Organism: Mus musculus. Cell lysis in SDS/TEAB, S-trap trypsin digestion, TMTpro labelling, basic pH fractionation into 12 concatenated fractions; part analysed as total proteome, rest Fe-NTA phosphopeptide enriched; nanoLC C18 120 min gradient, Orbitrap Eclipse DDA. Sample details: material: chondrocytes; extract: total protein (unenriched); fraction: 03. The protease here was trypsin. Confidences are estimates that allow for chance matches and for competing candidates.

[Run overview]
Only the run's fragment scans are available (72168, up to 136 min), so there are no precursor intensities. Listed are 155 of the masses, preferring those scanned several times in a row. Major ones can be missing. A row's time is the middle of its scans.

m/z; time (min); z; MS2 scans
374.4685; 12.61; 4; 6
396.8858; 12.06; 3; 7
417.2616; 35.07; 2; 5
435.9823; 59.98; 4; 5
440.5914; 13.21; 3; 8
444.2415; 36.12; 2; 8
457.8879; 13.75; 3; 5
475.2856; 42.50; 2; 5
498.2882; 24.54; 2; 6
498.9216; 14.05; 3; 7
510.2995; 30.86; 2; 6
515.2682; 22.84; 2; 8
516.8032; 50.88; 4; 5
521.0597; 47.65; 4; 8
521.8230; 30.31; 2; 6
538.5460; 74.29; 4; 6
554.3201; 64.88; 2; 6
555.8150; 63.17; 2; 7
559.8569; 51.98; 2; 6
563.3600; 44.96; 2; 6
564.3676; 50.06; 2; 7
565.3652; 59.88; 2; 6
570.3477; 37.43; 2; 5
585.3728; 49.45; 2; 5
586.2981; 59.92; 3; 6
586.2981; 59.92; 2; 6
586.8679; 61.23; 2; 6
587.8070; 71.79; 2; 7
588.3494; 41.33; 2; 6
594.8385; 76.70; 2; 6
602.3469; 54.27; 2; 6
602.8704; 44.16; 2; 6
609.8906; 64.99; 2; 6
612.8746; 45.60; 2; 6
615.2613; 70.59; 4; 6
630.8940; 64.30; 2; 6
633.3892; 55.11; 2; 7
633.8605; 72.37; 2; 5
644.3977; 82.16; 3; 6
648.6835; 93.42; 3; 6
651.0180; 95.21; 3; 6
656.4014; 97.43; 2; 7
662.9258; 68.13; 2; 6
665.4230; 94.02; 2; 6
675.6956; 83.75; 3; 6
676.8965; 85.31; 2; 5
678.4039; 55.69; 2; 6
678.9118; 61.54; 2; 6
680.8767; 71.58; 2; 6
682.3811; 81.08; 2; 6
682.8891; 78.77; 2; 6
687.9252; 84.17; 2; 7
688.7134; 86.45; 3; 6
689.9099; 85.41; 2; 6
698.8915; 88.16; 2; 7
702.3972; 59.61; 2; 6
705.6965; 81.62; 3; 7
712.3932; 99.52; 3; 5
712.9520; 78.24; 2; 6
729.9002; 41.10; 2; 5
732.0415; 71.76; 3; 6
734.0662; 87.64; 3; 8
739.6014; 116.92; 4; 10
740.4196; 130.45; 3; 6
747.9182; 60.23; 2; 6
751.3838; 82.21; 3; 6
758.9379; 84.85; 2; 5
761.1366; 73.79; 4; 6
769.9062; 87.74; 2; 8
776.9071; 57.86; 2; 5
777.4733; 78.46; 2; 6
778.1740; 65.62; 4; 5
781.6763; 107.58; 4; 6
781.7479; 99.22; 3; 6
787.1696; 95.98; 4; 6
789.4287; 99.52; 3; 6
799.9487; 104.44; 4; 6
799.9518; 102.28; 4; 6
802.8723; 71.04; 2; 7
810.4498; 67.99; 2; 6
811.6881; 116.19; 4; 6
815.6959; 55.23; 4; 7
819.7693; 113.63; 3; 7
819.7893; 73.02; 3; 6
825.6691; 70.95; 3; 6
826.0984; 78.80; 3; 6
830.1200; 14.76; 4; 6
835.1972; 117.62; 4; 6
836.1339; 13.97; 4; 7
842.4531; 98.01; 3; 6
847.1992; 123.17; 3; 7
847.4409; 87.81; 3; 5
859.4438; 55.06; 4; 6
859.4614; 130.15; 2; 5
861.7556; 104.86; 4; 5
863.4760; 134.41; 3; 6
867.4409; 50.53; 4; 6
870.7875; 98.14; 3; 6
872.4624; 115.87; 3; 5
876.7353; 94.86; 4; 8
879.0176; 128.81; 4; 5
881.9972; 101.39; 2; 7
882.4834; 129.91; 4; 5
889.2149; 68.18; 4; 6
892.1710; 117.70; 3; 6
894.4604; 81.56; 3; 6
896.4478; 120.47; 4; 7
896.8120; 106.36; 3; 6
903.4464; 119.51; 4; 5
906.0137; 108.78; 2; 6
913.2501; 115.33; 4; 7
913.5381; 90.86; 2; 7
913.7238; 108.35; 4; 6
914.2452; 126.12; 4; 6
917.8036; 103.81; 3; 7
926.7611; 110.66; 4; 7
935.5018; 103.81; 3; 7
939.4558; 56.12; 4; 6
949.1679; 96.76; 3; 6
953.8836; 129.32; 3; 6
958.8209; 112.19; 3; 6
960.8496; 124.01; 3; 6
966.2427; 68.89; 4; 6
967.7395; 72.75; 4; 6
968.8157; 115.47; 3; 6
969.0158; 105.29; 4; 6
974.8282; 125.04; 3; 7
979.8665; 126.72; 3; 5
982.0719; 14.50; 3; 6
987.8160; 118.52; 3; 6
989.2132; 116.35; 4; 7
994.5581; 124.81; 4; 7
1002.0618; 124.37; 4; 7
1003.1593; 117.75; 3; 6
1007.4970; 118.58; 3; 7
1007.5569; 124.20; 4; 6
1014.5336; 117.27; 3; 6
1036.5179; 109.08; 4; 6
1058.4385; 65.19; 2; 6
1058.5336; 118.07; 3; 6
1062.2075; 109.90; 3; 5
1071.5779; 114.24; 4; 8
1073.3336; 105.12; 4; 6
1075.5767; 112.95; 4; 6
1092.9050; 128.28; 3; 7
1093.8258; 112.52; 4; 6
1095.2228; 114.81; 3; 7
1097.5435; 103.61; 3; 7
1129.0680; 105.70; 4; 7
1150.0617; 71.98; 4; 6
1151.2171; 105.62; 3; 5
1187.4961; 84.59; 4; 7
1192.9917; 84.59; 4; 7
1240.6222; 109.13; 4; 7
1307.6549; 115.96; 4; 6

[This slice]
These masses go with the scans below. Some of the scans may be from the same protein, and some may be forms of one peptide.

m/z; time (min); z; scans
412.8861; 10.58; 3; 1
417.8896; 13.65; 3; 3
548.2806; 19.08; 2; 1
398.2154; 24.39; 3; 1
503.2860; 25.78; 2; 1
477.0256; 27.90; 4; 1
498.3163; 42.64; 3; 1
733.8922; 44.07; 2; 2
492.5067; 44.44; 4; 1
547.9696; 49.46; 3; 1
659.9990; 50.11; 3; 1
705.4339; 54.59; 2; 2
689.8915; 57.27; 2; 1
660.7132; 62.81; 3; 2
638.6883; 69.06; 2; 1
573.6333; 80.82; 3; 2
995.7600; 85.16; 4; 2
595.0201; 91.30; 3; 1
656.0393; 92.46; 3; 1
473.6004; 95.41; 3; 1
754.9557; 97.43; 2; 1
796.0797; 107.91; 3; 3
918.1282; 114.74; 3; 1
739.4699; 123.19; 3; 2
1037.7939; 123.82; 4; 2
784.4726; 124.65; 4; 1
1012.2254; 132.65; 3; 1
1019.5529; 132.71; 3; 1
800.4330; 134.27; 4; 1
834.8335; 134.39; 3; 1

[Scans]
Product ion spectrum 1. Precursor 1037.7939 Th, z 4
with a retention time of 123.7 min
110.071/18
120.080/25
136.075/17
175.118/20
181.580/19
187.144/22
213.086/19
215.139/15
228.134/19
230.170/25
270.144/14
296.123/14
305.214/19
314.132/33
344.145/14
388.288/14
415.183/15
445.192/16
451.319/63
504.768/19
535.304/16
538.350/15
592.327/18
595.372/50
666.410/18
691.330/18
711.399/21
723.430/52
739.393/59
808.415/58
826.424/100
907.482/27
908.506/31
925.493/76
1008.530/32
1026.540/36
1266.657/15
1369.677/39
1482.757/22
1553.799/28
Interpretation: (tmtpro)-TEGFSVTLDDLAPDTTYLVQVQALTQEGQGAGSK(tmtpro) (probable)
Source protein: Ephrin type-A receptor 2 (Epha2, Q03145)
Fragment ions: 451.319 (y1), 538.350 (y2), 595.372 (y3), 666.410 (y4), 723.430 (y5), 908.506 (y7), 1266.657 (y10), 535.304 (b2), 592.327 (b3), 739.393 (b4), 826.424 (b5), 925.493 (b6), 1026.540 (b7), 1369.677 (b10), 1482.757 (b11), 1553.799 (b12), 808.415 (b5-H2O), 907.482 (b6-H2O), 1008.530 (b7-H2O), 711.399 (a4), 187.144 (internal TL-CO), 213.086 (internal PD), 215.139 (internal TL), 228.134 (internal VQ), 296.123 (internal PDT-H2O), 314.132 (internal PDT), 344.145 (internal LDD), 415.183 (internal DDLA), 445.192 (internal TLDD), 691.330 (internal PDTTYL), 120.080 (imm. F), 136.075 (imm. Y), 305.214 (cleaved tag)

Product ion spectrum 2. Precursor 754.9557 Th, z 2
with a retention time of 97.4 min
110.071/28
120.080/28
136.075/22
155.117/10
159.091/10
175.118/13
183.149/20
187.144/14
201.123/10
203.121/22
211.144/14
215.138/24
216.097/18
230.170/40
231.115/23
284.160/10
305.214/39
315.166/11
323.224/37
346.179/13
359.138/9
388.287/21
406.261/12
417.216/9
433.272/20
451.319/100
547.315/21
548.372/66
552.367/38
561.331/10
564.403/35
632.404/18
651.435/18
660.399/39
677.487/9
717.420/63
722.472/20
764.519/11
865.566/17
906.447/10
Interpretation: TLMALGSLAVTK(tmtpro) (secure)
Source protein: Transgelin (Tagln, P37804)
Fragment ions: 451.319 (y1), 552.367 (y2), 651.435 (y3), 722.472 (y4), 215.138 (b2), 346.179 (b3), 417.216 (b4), 187.144 (a2), 305.214 (cleaved tag)

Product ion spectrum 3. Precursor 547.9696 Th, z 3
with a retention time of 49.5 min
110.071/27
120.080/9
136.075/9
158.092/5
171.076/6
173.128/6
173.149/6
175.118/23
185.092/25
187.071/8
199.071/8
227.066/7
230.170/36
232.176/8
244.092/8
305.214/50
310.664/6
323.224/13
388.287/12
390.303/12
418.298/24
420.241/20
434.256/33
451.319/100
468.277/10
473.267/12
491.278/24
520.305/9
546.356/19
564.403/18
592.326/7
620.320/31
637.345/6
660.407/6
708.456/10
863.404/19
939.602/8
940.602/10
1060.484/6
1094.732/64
Interpretation: (tmtpro)-EGEQDAGSLK(tmtpro) (secure)
Source protein: Zinc finger CCCH domain-containing protein 4 (Zc3h4, Q6ZPZ3)
Fragment ions: 451.319 (y1), 564.403 (y2), 708.456 (y4), 434.256 (b1), 491.278 (b2), 620.320 (b3), 863.404 (b5), 473.267 (b2-H2O), 1060.484 (b8-H2O), 592.326 (a3), 244.092 (internal DAG), 305.214 (cleaved tag)

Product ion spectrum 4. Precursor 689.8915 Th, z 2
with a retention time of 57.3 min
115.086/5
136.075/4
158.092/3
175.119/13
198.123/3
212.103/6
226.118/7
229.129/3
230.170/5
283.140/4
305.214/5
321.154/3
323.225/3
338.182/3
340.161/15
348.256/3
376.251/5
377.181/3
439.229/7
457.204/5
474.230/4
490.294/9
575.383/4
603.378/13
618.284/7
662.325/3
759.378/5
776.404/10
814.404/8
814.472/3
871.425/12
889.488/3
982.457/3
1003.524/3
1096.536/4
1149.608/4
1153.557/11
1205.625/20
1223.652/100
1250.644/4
Interpretation: (tmtpro)-ANLPNQVYR (secure)
Source protein: Septin-7 (Septin7, O55131)
Fragment ions: 175.119 (y1), 338.182 (y2), 776.404 (y6), 889.488 (y7), 1003.524 (y8), 376.251 (b1), 490.294 (b2), 603.378 (b3), 814.472 (b5), 158.092 (y1-NH3), 321.154 (y2-NH3), 662.325 (y5-NH3), 759.378 (y6-NH3), 348.256 (a1), 575.383 (a3), 340.161 (internal PNQ), 439.229 (internal NLPN), 136.075 (imm. Y), 305.214 (cleaved tag)

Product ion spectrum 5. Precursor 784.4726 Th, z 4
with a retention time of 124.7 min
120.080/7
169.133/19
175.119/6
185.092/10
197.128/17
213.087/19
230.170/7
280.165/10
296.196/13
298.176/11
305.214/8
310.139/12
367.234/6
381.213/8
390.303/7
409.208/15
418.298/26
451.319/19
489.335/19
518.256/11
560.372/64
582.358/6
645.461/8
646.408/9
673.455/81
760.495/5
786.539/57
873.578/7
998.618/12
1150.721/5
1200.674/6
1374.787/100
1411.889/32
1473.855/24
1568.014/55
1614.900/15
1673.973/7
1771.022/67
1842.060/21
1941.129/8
Interpretation: (tmtpro)-LAAIIPDPVVAPSIVPVLK(tmtpro)DEVDR (secure)
Source protein: Cleavage stimulation factor subunit 3 (Cstf3, Q99LI7)
Fragment ions: 175.119 (y1), 518.256 (y4), 1374.787 (y9), 1473.855 (y10), 1673.973 (y12), 1771.022 (y13), 1842.060 (y14), 1941.129 (y15), 418.298 (b1), 489.335 (b2), 560.372 (b3), 673.455 (b4), 786.539 (b5), 998.618 (b7), 390.303 (a1), 645.461 (a4), 169.133 (internal PV-CO), 185.092 (internal PS), 197.128 (internal PV), 213.087 (internal PD), 280.165 (internal PSI-H2O), 296.196 (internal PVV), 298.176 (internal PSI), 310.139 (internal PDP), 367.234 (internal PVVA), 409.208 (internal PDPV), 305.214 (cleaved tag)

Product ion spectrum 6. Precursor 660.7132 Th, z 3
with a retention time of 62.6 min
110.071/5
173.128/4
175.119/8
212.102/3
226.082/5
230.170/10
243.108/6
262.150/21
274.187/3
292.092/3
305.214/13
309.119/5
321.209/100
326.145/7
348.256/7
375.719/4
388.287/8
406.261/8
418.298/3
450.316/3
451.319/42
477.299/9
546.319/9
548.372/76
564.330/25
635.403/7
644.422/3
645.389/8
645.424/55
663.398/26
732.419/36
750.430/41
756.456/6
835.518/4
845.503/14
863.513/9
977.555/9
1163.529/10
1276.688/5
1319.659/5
Interpretation: (tmtpro)-TASVSINQTEPPK(tmtpro) (secure)
Source protein: Ephrin type-A receptor 2 (Epha2, Q03145)
Fragment ions: 451.319 (y1), 548.372 (y2), 645.424 (y3), 406.261 (b1), 477.299 (b2), 564.330 (b3), 663.398 (b4), 750.430 (b5), 863.513 (b6), 977.555 (b7), 756.456 (y4-H2O), 546.319 (b3-H2O), 645.389 (b4-H2O), 732.419 (b5-H2O), 845.503 (b6-H2O), 635.403 (a4), 835.518 (a6), 243.108 (internal NQ), 305.214 (cleaved tag)

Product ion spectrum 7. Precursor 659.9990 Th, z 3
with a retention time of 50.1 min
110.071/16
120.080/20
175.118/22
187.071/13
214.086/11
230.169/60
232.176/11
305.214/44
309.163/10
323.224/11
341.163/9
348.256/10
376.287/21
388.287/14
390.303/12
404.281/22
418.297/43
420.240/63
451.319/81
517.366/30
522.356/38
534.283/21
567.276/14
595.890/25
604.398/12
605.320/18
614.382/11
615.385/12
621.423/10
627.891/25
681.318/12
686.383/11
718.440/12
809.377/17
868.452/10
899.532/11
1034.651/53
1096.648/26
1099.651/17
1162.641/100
Interpretation: (tmtpro)-DM(ox)NQFGEGEQAK(tmtpro) (secure)
Source protein: Vigilin (Hdlbp, Q8VDJ3)
Fragment ions: 451.319 (y1), 522.356 (y2), 420.240 (b1), 567.276 (b2), 681.318 (b3), 809.377 (b4), 120.080 (imm. F), 305.214 (cleaved tag)

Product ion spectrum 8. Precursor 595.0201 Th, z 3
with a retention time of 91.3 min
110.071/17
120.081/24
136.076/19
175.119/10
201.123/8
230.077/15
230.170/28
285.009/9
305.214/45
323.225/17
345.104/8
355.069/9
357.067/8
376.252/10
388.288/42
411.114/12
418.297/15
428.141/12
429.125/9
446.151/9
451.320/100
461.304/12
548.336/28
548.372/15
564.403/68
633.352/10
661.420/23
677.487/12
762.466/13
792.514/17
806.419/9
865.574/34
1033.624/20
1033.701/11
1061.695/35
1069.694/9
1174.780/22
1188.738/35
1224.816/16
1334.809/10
Interpretation: DNDTLK(tmtpro)DLLK(tmtpro) (secure)
Source protein: Golgi reassembly-stacking protein 2 (Gorasp2, Q99JX3)
Fragment ions: 451.320 (y1), 564.403 (y2), 677.487 (y3), 792.514 (y4), 1224.816 (y5), 230.077 (b2), 345.104 (b3), 446.151 (b4), 428.141 (b4-H2O), 429.125 (b4-NH3), 661.420 (internal LK(tmtpro)D), 762.466 (internal DTLK(tmtpro)), 305.214 (cleaved tag)

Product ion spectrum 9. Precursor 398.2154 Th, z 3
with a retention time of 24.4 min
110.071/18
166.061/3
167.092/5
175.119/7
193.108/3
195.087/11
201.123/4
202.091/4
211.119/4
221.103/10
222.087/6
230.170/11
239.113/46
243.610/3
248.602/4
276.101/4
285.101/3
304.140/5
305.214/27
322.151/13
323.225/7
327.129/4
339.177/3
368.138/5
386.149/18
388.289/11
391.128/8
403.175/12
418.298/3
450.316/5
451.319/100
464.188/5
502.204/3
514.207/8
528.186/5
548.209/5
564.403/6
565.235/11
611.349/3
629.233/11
Interpretation: THM(ox)QDLK(tmtpro) (secure)
Source protein: Septin-7 (Septin7, O55131) (or a close relative)
Fragment ions: 451.319 (y1), 564.403 (y2), 239.113 (b2), 386.149 (b3), 514.207 (b4), 629.233 (b5), 221.103 (b2-H2O), 322.151 (b3-CH4SO), 368.138 (b3-H2O), 248.602 (b4-H2O++), 565.235 (b5-CH4SO), 211.119 (a2), 276.101 (internal M(ox)Q), 285.101 (internal HM(ox)), 391.128 (internal M(ox)QD), 528.186 (internal HM(ox)QD), 110.071 (imm. H), 305.214 (cleaved tag)

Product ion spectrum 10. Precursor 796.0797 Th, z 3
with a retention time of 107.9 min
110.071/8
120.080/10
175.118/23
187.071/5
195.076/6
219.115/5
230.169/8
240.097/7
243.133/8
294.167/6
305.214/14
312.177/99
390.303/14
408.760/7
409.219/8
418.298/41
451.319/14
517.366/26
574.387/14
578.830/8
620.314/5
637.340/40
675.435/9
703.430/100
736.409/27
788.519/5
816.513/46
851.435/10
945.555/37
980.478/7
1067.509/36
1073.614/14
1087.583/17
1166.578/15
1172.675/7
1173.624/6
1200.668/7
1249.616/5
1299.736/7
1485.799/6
Interpretation: (tmtpro)-IVGELEQM(ox)VSEDVPLDHR (secure)
Source protein: Vigilin (Hdlbp, Q8VDJ3)
Fragment ions: 175.118 (y1), 312.177 (y2), 637.340 (y5), 736.409 (y6), 851.435 (y7), 980.478 (y8), 1067.509 (y9), 1166.578 (y10), 418.298 (b1), 517.366 (b2), 574.387 (b3), 703.430 (b4), 816.513 (b5), 945.555 (b6), 1073.614 (b7), 294.167 (y2-H2O), 620.314 (y5-NH3), 1249.616 (y11-CH4SO), 390.303 (a1), 675.435 (a4), 788.519 (a5), 187.071 (internal GE), 243.133 (internal EL), 110.071 (imm. H), 305.214 (cleaved tag)

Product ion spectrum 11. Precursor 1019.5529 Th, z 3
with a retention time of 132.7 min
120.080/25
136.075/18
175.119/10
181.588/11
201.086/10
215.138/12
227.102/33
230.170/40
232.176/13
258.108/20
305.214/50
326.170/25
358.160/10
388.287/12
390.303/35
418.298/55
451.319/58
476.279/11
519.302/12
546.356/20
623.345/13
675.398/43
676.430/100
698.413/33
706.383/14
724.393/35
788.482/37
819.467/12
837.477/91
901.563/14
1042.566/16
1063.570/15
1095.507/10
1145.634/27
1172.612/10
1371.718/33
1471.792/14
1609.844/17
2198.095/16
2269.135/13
Interpretation: (tmtpro)-IQEIIEDLEAQVTVEC(cam)AIPQK(tmtpro) with a sodium ion in place of a proton (+21.982 Da) (unlocalised) (uncertain)
Source protein: Vigilin (Hdlbp, Q8VDJ3), if the peptide is right
Fragment ions: 451.319 (y1), 676.430 (y3), 1371.718 (y9), 418.298 (b1), 546.356 (b2), 675.398 (b3), 788.482 (b4), 901.563 (b5), 1145.634 (b7), 390.303 (a1), 201.086 (internal EA), 258.108 (internal QE), 358.160 (internal IED), 305.214 (cleaved tag)

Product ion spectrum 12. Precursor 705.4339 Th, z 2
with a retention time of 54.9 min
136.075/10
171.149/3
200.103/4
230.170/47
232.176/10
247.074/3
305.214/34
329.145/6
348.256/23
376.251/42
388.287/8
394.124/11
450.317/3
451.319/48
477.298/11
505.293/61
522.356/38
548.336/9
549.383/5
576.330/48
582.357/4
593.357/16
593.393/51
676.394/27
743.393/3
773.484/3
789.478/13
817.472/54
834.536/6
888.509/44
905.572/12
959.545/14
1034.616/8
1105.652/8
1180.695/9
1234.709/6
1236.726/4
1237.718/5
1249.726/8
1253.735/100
Interpretation: (tmtpro)-AEAQIAAK(tmtpro) (secure)
Source protein: Aspartate aminotransferase, mitochondrial (Got2, P05202)
Fragment ions: 451.319 (y1), 522.356 (y2), 593.393 (y3), 834.536 (y5), 905.572 (y6), 1034.616 (y7), 376.251 (b1), 505.293 (b2), 576.330 (b3), 817.472 (b5), 888.509 (b6), 959.545 (b7), 348.256 (a1), 477.298 (a2), 548.336 (a3), 789.478 (a5), 200.103 (internal AQ), 329.145 (internal EAQ), 305.214 (cleaved tag)

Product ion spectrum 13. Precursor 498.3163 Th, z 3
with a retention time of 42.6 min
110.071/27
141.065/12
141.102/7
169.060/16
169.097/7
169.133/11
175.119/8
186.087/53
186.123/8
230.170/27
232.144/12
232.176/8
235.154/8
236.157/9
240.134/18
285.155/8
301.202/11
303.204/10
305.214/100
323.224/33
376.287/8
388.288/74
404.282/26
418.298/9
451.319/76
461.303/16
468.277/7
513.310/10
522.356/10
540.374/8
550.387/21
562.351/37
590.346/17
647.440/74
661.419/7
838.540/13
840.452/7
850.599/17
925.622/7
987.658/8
Interpretation: ANVEK(tmtpro)PVK(tmtpro) (secure)
Source protein: Golgi reassembly-stacking protein 2 (Gorasp2, Q99JX3) (or a close relative)
Fragment ions: 451.319 (y1), 550.387 (y2), 647.440 (y3), 540.374 (y4++), 186.087 (b2), 285.155 (b3), 169.060 (b2-NH3), 661.419 (internal VEK(tmtpro)), 305.214 (cleaved tag)

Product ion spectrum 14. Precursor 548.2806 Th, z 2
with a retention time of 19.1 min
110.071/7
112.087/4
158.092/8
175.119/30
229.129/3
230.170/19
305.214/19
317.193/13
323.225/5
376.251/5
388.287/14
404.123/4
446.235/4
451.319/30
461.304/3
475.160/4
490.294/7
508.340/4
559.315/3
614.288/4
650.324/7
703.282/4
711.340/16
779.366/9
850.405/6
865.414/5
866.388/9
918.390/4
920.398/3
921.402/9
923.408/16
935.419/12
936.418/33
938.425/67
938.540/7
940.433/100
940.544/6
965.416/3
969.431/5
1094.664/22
Interpretation: (tmtpro)-ANC(cam)EAAR (secure)
Source protein: Vigilin (Hdlbp, Q8VDJ3)
Fragment ions: 175.119 (y1), 317.193 (y3), 446.235 (y4), 376.251 (b1), 490.294 (b2), 650.324 (b3), 779.366 (b4), 850.405 (b5), 158.092 (y1-NH3), 229.129 (y2-NH3), 703.282 (y6-NH3), 112.087 (imm. R-NH3), 305.214 (cleaved tag)

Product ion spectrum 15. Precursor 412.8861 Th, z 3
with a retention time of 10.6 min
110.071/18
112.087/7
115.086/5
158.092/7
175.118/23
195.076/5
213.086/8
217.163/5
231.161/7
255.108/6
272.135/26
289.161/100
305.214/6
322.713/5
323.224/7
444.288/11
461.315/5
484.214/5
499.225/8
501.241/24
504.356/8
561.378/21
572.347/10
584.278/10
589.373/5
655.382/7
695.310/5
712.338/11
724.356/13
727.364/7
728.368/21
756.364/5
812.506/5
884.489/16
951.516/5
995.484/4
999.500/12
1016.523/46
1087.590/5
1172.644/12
Interpretation: (tmtpro)-RQM(ox)PDNR (secure)
Source protein: Septin-7 (Septin7, O55131)
Fragment ions: 175.118 (y1), 289.161 (y2), 501.241 (y4), 461.315 (b1), 231.161 (b1++), 589.373 (b2), 158.092 (y1-NH3), 272.135 (y2-NH3), 484.214 (y4-NH3), 584.278 (y5-CH4SO), 712.338 (y6-CH4SO), 572.347 (b2-NH3), 884.489 (b5-CH4SO), 561.378 (a2), 213.086 (internal PD), 112.087 (imm. R-NH3), 305.214 (cleaved tag)

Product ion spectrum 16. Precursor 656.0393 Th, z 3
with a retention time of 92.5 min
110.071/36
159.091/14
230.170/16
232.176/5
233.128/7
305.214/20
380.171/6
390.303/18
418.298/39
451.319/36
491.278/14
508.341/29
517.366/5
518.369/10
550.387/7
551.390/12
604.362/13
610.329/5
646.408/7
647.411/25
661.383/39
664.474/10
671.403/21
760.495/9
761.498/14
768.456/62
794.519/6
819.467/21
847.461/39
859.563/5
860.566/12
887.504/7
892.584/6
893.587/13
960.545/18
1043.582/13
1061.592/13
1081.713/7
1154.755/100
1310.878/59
Interpretation: (tmtpro)-GELGWLTHPYGK(tmtpro) (secure)
Source protein: Ephrin type-A receptor 2 (Epha2, Q03145)
Fragment ions: 451.319 (y1), 508.341 (y2), 671.403 (y3), 768.456 (y4), 491.278 (b2), 604.362 (b3), 661.383 (b4), 847.461 (b5), 960.545 (b6), 1061.592 (b7), 1043.582 (b7-H2O), 819.467 (a5), 110.071 (imm. H), 159.091 (imm. W), 305.214 (cleaved tag)

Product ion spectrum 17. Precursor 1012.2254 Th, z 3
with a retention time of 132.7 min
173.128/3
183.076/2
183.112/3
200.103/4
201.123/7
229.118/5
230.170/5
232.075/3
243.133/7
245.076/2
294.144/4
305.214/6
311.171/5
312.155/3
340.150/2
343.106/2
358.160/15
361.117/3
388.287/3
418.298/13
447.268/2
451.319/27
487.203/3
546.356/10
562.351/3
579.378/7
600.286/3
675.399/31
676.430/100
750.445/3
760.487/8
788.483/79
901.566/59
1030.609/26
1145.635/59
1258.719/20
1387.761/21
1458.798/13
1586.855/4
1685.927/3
Interpretation: (tmtpro)-IQEIIEDLEAQVTVEC(cam)AIPQK(tmtpro) (secure)
Source protein: Vigilin (Hdlbp, Q8VDJ3)
Fragment ions: 451.319 (y1), 579.378 (y2), 676.430 (y3), 418.298 (b1), 546.356 (b2), 675.399 (b3), 788.483 (b4), 901.566 (b5), 1030.609 (b6), 1145.635 (b7), 1258.719 (b8), 1387.761 (b9), 1458.798 (b10), 1586.855 (b11), 1685.927 (b12), 562.351 (y2-NH3), 760.487 (a4), 173.128 (internal VT-CO), 183.112 (internal VT-H2O), 200.103 (internal AQ), 201.123 (internal VT), 229.118 (internal DL), 232.075 (internal C(cam)A), 243.133 (internal EI), 245.076 (internal ED), 340.150 (internal IED-H2O), 343.106 (internal EC(cam)A-H2O), 358.160 (internal IED), 361.117 (internal EC(cam)A), 487.203 (internal EDLE), 305.214 (cleaved tag)

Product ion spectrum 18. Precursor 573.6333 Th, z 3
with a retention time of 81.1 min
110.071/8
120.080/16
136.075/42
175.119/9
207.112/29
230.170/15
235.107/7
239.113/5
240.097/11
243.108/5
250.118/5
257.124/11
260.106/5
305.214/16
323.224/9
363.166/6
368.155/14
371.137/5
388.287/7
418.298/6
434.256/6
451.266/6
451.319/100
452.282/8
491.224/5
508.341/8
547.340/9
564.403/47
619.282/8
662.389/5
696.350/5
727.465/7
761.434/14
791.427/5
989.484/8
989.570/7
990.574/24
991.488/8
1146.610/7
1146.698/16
Interpretation: SFQQQMQNYLK(tmtpro) (secure)
Source protein: CD63 antigen (Cd63, P41731)
Fragment ions: 451.319 (y1), 564.403 (y2), 727.465 (y3), 235.107 (b2), 363.166 (b3), 491.224 (b4), 619.282 (b5), 207.112 (a2), 243.108 (internal QN), 257.124 (internal QQ), 260.106 (internal QM), 120.080 (imm. F), 136.075 (imm. Y), 305.214 (cleaved tag)

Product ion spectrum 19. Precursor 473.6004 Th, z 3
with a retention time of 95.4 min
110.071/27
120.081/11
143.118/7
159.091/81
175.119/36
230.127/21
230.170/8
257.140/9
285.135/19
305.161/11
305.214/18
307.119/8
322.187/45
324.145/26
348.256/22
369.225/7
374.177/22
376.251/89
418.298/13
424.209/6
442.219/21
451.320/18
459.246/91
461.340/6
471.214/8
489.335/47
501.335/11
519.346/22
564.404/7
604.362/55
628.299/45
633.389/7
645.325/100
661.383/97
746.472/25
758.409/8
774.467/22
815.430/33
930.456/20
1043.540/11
Interpretation: (tmtpro)-ALDGLWHFR (secure)
Source protein: Beta-glucuronidase (Gusb, P12265)
Fragment ions: 175.119 (y1), 322.187 (y2), 459.246 (y3), 230.127 (y3++), 645.325 (y4), 758.409 (y5), 815.430 (y6), 930.456 (y7), 1043.540 (y8), 376.251 (b1), 489.335 (b2), 604.362 (b3), 661.383 (b4), 774.467 (b5), 305.161 (y2-NH3), 442.219 (y3-NH3), 628.299 (y4-NH3), 348.256 (a1), 461.340 (a2), 633.389 (a4), 746.472 (a5), 257.140 (internal HF-CO), 285.135 (internal HF), 324.145 (internal WH), 471.214 (internal WHF), 110.071 (imm. H), 120.081 (imm. F), 159.091 (imm. W), 305.214 (cleaved tag)

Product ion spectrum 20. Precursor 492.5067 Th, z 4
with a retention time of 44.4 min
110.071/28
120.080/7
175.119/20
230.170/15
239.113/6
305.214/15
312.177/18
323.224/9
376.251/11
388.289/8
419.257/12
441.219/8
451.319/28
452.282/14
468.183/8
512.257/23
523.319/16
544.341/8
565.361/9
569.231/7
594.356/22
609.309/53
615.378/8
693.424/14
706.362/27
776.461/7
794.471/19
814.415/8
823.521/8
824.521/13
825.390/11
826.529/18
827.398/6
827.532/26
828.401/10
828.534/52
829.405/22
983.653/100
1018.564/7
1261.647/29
Interpretation: (tmtpro)-FAAVTHSQDPPAEHR (secure)
Source protein: Major facilitator superfamily domain-containing protein 10 (Mfsd10, Q9D2V8)
Fragment ions: 175.119 (y1), 312.177 (y2), 441.219 (y3), 512.257 (y4), 609.309 (y5), 706.362 (y6), 452.282 (b1), 523.319 (b2), 594.356 (b3), 693.424 (b4), 794.471 (b5), 1018.564 (b7), 1261.647 (b9), 776.461 (b5-H2O), 239.113 (internal TH), 468.183 (internal HSQD), 110.071 (imm. H), 120.080 (imm. F), 305.214 (cleaved tag)

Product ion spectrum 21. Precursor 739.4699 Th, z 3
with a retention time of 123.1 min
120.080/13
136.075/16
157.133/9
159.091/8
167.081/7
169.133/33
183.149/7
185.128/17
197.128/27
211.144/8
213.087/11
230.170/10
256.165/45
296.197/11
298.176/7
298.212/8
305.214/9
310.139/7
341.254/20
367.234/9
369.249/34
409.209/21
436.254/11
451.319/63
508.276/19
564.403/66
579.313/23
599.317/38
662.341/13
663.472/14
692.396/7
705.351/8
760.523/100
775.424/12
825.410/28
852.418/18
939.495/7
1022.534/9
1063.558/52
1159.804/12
Interpretation: LAAIIPDPVVAPSIVPVLK(tmtpro) (probable)
Source protein: Cleavage stimulation factor subunit 3 (Cstf3, Q99LI7)
Fragment ions: 451.319 (y1), 564.403 (y2), 663.472 (y3), 760.523 (y4), 185.128 (b2), 256.165 (b3), 369.249 (b4), 157.133 (a2), 341.254 (a4), 169.133 (internal PV-CO), 183.149 (internal IP-CO), 197.128 (internal PV), 211.144 (internal IP), 213.087 (internal PD), 296.197 (internal PVV), 298.176 (internal PSI), 298.212 (internal AII), 310.139 (internal PDP), 367.234 (internal PVVA), 409.209 (internal PDPV), 508.276 (internal PDPVV), 579.313 (internal PDPVVA), 305.214 (cleaved tag)

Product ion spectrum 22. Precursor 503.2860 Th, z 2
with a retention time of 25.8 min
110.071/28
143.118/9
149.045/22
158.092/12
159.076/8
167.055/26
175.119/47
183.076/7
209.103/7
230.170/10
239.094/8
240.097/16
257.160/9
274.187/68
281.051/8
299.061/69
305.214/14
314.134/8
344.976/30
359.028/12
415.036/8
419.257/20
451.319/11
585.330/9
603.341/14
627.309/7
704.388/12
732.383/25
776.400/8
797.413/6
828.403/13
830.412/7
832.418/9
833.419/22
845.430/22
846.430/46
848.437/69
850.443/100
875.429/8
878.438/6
Interpretation: (tmtpro)-GGPSEVR (probable)
Source protein: Serine/threonine-protein kinase DCLK1 (Dclk1, Q9JLM8)
Fragment ions: 175.119 (y1), 274.187 (y2), 419.257 (b2), 603.341 (b4), 732.383 (b5), 158.092 (y1-NH3), 257.160 (y2-NH3), 627.309 (y6-NH3), 585.330 (b4-H2O), 704.388 (a5), 314.134 (internal PSE), 305.214 (cleaved tag)

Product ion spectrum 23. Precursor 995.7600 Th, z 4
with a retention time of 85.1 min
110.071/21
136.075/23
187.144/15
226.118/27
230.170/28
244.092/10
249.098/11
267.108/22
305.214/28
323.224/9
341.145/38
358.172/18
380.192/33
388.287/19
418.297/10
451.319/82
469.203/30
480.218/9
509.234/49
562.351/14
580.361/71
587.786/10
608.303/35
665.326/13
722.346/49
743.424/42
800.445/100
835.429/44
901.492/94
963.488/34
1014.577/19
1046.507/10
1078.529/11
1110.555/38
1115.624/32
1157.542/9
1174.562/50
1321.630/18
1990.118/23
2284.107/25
Interpretation: LEHEVNIQFPDK(tmtpro)DDGNQPQDQITITGYEK(tmtpro) (secure)
Source protein: Vigilin (Hdlbp, Q8VDJ3)
Fragment ions: 451.319 (y1), 580.361 (y2), 743.424 (y3), 800.445 (y4), 901.492 (y5), 1014.577 (y6), 1115.624 (y7), 380.192 (b3), 509.234 (b4), 608.303 (b5), 722.346 (b6), 835.429 (b7), 963.488 (b8), 1110.555 (b9), 1078.529 (b16++), 2284.107 (b17), 562.351 (y2-H2O), 226.118 (internal QP), 244.092 (internal QD), 249.098 (internal EH-H2O), 267.108 (internal EH), 341.145 (internal PQD), 469.203 (internal QPQD), 480.218 (internal HEVN), 110.071 (imm. H), 136.075 (imm. Y), 305.214 (cleaved tag)

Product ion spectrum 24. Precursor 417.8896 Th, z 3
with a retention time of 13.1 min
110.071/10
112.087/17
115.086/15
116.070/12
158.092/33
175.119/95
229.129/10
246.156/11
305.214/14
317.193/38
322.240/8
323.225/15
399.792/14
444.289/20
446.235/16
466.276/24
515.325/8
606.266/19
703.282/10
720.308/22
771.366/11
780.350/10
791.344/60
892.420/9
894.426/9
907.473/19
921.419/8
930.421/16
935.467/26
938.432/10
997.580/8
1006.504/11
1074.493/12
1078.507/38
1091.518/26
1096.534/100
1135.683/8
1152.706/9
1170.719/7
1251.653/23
Against scan 14, this peptide measures about 156.10 Da heavier. Shared peaks include that scan's y1, y3 and y4. Moved by the same mass: scan 14's b4 to 935.467 (b5 here), b5 to 1006.504 (b6 here).
Interpretation: (tmtpro)-RANC(cam)EAAR (secure)
Source protein: Vigilin (Hdlbp, Q8VDJ3)
Fragment ions: 175.119 (y1), 246.156 (y2), 317.193 (y3), 446.235 (y4), 606.266 (y5), 720.308 (y6), 791.344 (y7), 935.467 (b5), 1006.504 (b6), 158.092 (y1-NH3), 229.129 (y2-NH3), 703.282 (y6-NH3), 515.325 (b2-NH3), 907.473 (a5), 1251.653 (precursor), 112.087 (imm. R-NH3), 305.214 (cleaved tag)

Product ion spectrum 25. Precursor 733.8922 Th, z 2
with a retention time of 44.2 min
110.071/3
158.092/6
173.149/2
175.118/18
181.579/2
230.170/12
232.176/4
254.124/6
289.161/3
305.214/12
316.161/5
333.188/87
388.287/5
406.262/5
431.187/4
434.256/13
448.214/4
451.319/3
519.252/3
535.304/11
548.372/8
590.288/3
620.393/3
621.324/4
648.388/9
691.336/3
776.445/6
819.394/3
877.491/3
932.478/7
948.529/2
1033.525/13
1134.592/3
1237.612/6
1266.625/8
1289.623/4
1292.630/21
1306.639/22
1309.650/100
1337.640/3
Interpretation: (tmtpro)-ETLQTAADGTR (secure)
Source protein: Proliferation marker protein Ki-67 (Mki67, E9PVX6)
Fragment ions: 175.118 (y1), 333.188 (y3), 448.214 (y4), 519.252 (y5), 590.288 (y6), 691.336 (y7), 819.394 (y8), 932.478 (y9), 1033.525 (y10), 434.256 (b1), 535.304 (b2), 648.388 (b3), 776.445 (b4), 877.491 (b5), 948.529 (b6), 1134.592 (b8), 158.092 (y1-NH3), 316.161 (y3-NH3), 431.187 (y4-NH3), 406.262 (a1), 620.393 (a3), 305.214 (cleaved tag)

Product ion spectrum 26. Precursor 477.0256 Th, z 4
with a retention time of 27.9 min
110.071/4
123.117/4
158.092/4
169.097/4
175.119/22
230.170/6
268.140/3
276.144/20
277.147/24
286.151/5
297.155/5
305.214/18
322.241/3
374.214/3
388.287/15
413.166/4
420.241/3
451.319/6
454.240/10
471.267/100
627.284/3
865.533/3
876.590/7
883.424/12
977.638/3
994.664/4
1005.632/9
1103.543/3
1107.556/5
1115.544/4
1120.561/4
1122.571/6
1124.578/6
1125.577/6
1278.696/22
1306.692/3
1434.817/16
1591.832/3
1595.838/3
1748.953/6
Interpretation: (tmtpro)-RK(tmtpro)EPAEDPAQR (probable)
Source protein: tRNA (guanine(26)-N(2))-dimethyltransferase (Trmt1, Q3TX08)
Fragment ions: 175.119 (y1), 374.214 (y3), 471.267 (y4), 883.424 (y8), 1434.817 (b7), 158.092 (y1-NH3), 286.151 (y2-NH3), 454.240 (y4-NH3), 876.590 (b2-NH3), 1005.632 (b3-NH3), 994.664 (a3), 169.097 (internal PA), 297.155 (internal PAQ), 413.166 (internal PAED), 305.214 (cleaved tag)

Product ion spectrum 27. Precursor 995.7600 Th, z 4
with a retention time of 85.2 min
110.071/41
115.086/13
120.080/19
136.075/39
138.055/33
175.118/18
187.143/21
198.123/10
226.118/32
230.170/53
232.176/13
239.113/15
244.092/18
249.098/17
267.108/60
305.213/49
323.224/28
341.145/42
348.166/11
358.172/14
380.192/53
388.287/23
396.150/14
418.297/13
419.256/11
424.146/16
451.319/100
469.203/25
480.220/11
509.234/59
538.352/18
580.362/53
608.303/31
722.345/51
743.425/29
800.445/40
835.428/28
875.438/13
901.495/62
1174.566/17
Same precursor as scan 23 and at about the same time. The peaks in common include scan 23's b5, b6, b7, y1, y2, y3, y4 and y5.
Interpretation: LEHEVNIQFPDK(tmtpro)DDGNQPQDQITITGYEK(tmtpro) (probable)
Source protein: Vigilin (Hdlbp, Q8VDJ3)
Fragment ions: 451.319 (y1), 580.362 (y2), 743.425 (y3), 800.445 (y4), 901.495 (y5), 380.192 (b3), 509.234 (b4), 608.303 (b5), 722.345 (b6), 835.428 (b7), 198.123 (internal QP-CO), 226.118 (internal QP), 239.113 (internal EH-CO), 244.092 (internal QD), 249.098 (internal EH-H2O), 267.108 (internal EH), 341.145 (internal PQD), 396.150 (internal EHE), 469.203 (internal QPQD), 480.220 (internal HEVN), 875.438 (internal PDK(tmtpro)DD), 110.071 (imm. H), 120.080 (imm. F), 136.075 (imm. Y), 305.213 (cleaved tag)

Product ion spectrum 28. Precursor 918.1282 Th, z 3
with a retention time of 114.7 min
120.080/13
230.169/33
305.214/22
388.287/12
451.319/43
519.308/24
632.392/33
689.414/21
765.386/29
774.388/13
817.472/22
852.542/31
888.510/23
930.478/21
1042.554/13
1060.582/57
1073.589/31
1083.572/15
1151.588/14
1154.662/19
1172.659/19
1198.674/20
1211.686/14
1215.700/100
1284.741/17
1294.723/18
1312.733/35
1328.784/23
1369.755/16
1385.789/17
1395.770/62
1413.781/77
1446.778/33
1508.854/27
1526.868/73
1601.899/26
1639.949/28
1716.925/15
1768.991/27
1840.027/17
Interpretation: (tmtpro)-DVLGQAQGVLFDC(cam)DGVLWNGER (probable)
Source protein: Chronophin (Pdxp, P60487)
Fragment ions: 774.388 (y6), 930.478 (y8), 519.308 (b2), 632.392 (b3), 689.414 (b4), 817.472 (b5), 888.510 (b6), 1073.589 (b8), 1172.659 (b9), 120.080 (imm. F), 305.214 (cleaved tag)

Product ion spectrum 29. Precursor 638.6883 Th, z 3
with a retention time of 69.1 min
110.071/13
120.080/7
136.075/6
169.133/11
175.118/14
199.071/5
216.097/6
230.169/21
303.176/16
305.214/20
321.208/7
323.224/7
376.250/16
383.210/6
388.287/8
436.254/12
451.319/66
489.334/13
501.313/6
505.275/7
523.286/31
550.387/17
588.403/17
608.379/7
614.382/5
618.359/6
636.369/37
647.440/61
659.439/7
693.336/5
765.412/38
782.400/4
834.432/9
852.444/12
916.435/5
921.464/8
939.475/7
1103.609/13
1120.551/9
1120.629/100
Interpretation: (tmtpro)-MSLESSQAEPVK(tmtpro) (secure)
Source protein: Proliferation marker protein Ki-67 (Mki67, E9PVX6)
Fragment ions: 451.319 (y1), 550.387 (y2), 647.440 (y3), 436.254 (b1), 523.286 (b2), 636.369 (b3), 765.412 (b4), 852.444 (b5), 939.475 (b6), 505.275 (b2-H2O), 618.359 (b3-H2O), 834.432 (b5-H2O), 921.464 (b6-H2O), 1120.551 (b8-H2O), 608.379 (a3), 216.097 (internal SQ), 305.214 (cleaved tag)

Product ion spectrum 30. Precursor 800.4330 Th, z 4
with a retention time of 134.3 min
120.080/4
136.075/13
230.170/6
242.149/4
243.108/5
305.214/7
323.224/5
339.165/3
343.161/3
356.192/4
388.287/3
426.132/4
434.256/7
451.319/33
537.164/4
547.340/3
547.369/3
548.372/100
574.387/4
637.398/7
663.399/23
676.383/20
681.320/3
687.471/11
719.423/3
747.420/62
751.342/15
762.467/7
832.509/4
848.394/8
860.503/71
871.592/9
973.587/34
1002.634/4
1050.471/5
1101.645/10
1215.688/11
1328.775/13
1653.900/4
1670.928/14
Interpretation: (tmtpro)-ELEALIQNLENVVEDYM(ox)LVDPK(tmtpro) (secure)
Source protein: Vigilin (Hdlbp, Q8VDJ3)
Fragment ions: 451.319 (y1), 548.372 (y2), 663.399 (y3), 762.467 (y4), 434.256 (b1), 547.340 (b2), 676.383 (b3), 747.420 (b4), 860.503 (b5), 973.587 (b6), 1101.645 (b7), 1215.688 (b8), 1328.775 (b9), 1670.928 (b12), 1653.900 (b12-NH3), 719.423 (a4), 832.509 (a5), 242.149 (internal IQ), 243.108 (internal QN), 343.161 (internal ENV), 356.192 (internal IQN), 426.132 (internal DYM(ox)), 136.075 (imm. Y), 305.214 (cleaved tag)
Probable co-eluting peptide: (tmtpro)-VLGILAMIDEGETDWK(tmtpro), charge 3, m/z 800.11; its peaks: 574.387 (b3), 637.398 (y2), 687.471 (b4), 871.592 (b6), 1002.634 (b7)

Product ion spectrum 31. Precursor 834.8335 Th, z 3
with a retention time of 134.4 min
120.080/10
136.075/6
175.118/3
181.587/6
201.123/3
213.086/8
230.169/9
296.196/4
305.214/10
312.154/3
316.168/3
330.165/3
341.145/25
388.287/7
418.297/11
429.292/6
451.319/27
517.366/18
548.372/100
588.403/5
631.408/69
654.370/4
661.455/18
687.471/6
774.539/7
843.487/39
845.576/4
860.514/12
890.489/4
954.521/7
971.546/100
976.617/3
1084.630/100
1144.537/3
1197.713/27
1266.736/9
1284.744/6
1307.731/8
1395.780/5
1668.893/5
Interpretation: (tmtpro)-LVNPDQLLSEIMAILPK(tmtpro) (secure)
Source protein: Maternal embryonic leucine zipper kinase (Melk, Q61846)
Fragment ions: 451.319 (y1), 548.372 (y2), 661.455 (y3), 774.539 (y4), 845.576 (y5), 976.617 (y6), 418.297 (b1), 517.366 (b2), 631.408 (b3), 843.487 (b5), 971.546 (b6), 1084.630 (b7), 1197.713 (b8), 1284.744 (b9), 954.521 (b6-NH3), 1266.736 (b9-H2O), 1395.780 (b10-H2O), 201.123 (internal LS), 213.086 (internal PD), 312.154 (internal LSE-H2O), 316.168 (internal IMA), 330.165 (internal LSE), 341.145 (internal PDQ), 305.214 (cleaved tag)

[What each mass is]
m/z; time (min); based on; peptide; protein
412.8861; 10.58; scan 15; (tmtpro)-RQM(ox)PDNR; Septin7
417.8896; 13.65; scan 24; (tmtpro)-RANC(cam)EAAR; Hdlbp
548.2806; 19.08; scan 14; (tmtpro)-ANC(cam)EAAR; Hdlbp
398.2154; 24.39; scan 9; THM(ox)QDLK(tmtpro); Septin7 (or a close relative)
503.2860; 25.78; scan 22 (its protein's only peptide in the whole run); (tmtpro)-GGPSEVR; Dclk1 (rests on one peptide)
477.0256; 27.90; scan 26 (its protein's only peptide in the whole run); (tmtpro)-RK(tmtpro)EPAEDPAQR; Trmt1 (rests on one peptide)
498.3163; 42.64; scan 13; ANVEK(tmtpro)PVK(tmtpro); Gorasp2 (or a close relative)
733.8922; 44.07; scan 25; (tmtpro)-ETLQTAADGTR; Mki67
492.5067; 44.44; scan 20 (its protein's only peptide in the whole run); (tmtpro)-FAAVTHSQDPPAEHR; Mfsd10 (rests on one peptide)
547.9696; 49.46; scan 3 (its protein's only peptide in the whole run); (tmtpro)-EGEQDAGSLK(tmtpro); Zc3h4 (rests on one peptide)
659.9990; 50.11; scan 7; (tmtpro)-DM(ox)NQFGEGEQAK(tmtpro); Hdlbp
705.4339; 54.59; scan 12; (tmtpro)-AEAQIAAK(tmtpro); Got2
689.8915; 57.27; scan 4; (tmtpro)-ANLPNQVYR; Septin7
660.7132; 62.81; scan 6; (tmtpro)-TASVSINQTEPPK(tmtpro); Epha2
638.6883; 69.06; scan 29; (tmtpro)-MSLESSQAEPVK(tmtpro); Mki67
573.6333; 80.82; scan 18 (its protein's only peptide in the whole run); SFQQQMQNYLK(tmtpro); Cd63 (rests on one peptide)
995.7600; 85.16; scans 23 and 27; LEHEVNIQFPDK(tmtpro)DDGNQPQDQITITGYEK(tmtpro); Hdlbp
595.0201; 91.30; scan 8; DNDTLK(tmtpro)DLLK(tmtpro); Gorasp2
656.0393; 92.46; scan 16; (tmtpro)-GELGWLTHPYGK(tmtpro); Epha2
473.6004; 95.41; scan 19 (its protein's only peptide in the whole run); (tmtpro)-ALDGLWHFR; Gusb (rests on one peptide)
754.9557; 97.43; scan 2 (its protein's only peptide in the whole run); TLMALGSLAVTK(tmtpro); Tagln (rests on one peptide)
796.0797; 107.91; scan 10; (tmtpro)-IVGELEQM(ox)VSEDVPLDHR; Hdlbp
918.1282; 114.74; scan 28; (tmtpro)-DVLGQAQGVLFDC(cam)DGVLWNGER; Pdxp
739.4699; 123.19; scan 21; LAAIIPDPVVAPSIVPVLK(tmtpro); Cstf3
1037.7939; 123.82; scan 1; (tmtpro)-TEGFSVTLDDLAPDTTYLVQVQALTQEGQGAGSK(tmtpro); Epha2
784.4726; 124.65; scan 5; (tmtpro)-LAAIIPDPVVAPSIVPVLK(tmtpro)DEVDR; Cstf3
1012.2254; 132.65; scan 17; (tmtpro)-IQEIIEDLEAQVTVEC(cam)AIPQK(tmtpro); Hdlbp
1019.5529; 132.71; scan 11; (tmtpro)-IQEIIEDLEAQVTVEC(cam)AIPQK(tmtpro) with a sodium ion in place of a proton (+21.982 Da); the site is not settled (only a guess); Hdlbp, if the peptide is right
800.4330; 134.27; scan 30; (tmtpro)-ELEALIQNLENVVEDYM(ox)LVDPK(tmtpro); Hdlbp
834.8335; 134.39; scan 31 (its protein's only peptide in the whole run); (tmtpro)-LVNPDQLLSEIMAILPK(tmtpro); Melk (rests on one peptide)

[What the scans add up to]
- Scans 1, 6 and 16: 3 peptides of Ephrin type-A receptor 2 (Epha2, Q03145). These scans cover residues 38-49, 430-442 and 488-521 of its 977 residues.
- Scans 4, 9 and 15: 3 peptides of Septin-7 (Septin7, O55131). These scans cover residues 33-41, 150-156 and 291-297 of its 436 residues. 1 of the peptides could also come from a close relative.
- Scans 5 and 21: 2 peptides of Cleavage stimulation factor subunit 3 (Cstf3, Q99LI7). These scans cover residues 554-577 of its 717 residues.
- Scans 7, 10, 14, 17, 23, 24, 27 and 30: 7 peptides of Vigilin (Hdlbp, Q8VDJ3). These scans cover residues 91-102, 633-640, 789-810, 863-883, 1080-1108 and 1120-1137 of its 1268 residues. Scan 11 may belong here too.
- Scans 8 and 13: 2 peptides of Golgi reassembly-stacking protein 2 (Gorasp2, Q99JX3). These scans cover residues 51-68 of its 451 residues. 1 of the peptides could also come from a close relative.
- Scans 25 and 29: 2 peptides of Proliferation marker protein Ki-67 (Mki67, E9PVX6). These scans cover residues 1351-1362 and 1647-1657 of its 3177 residues.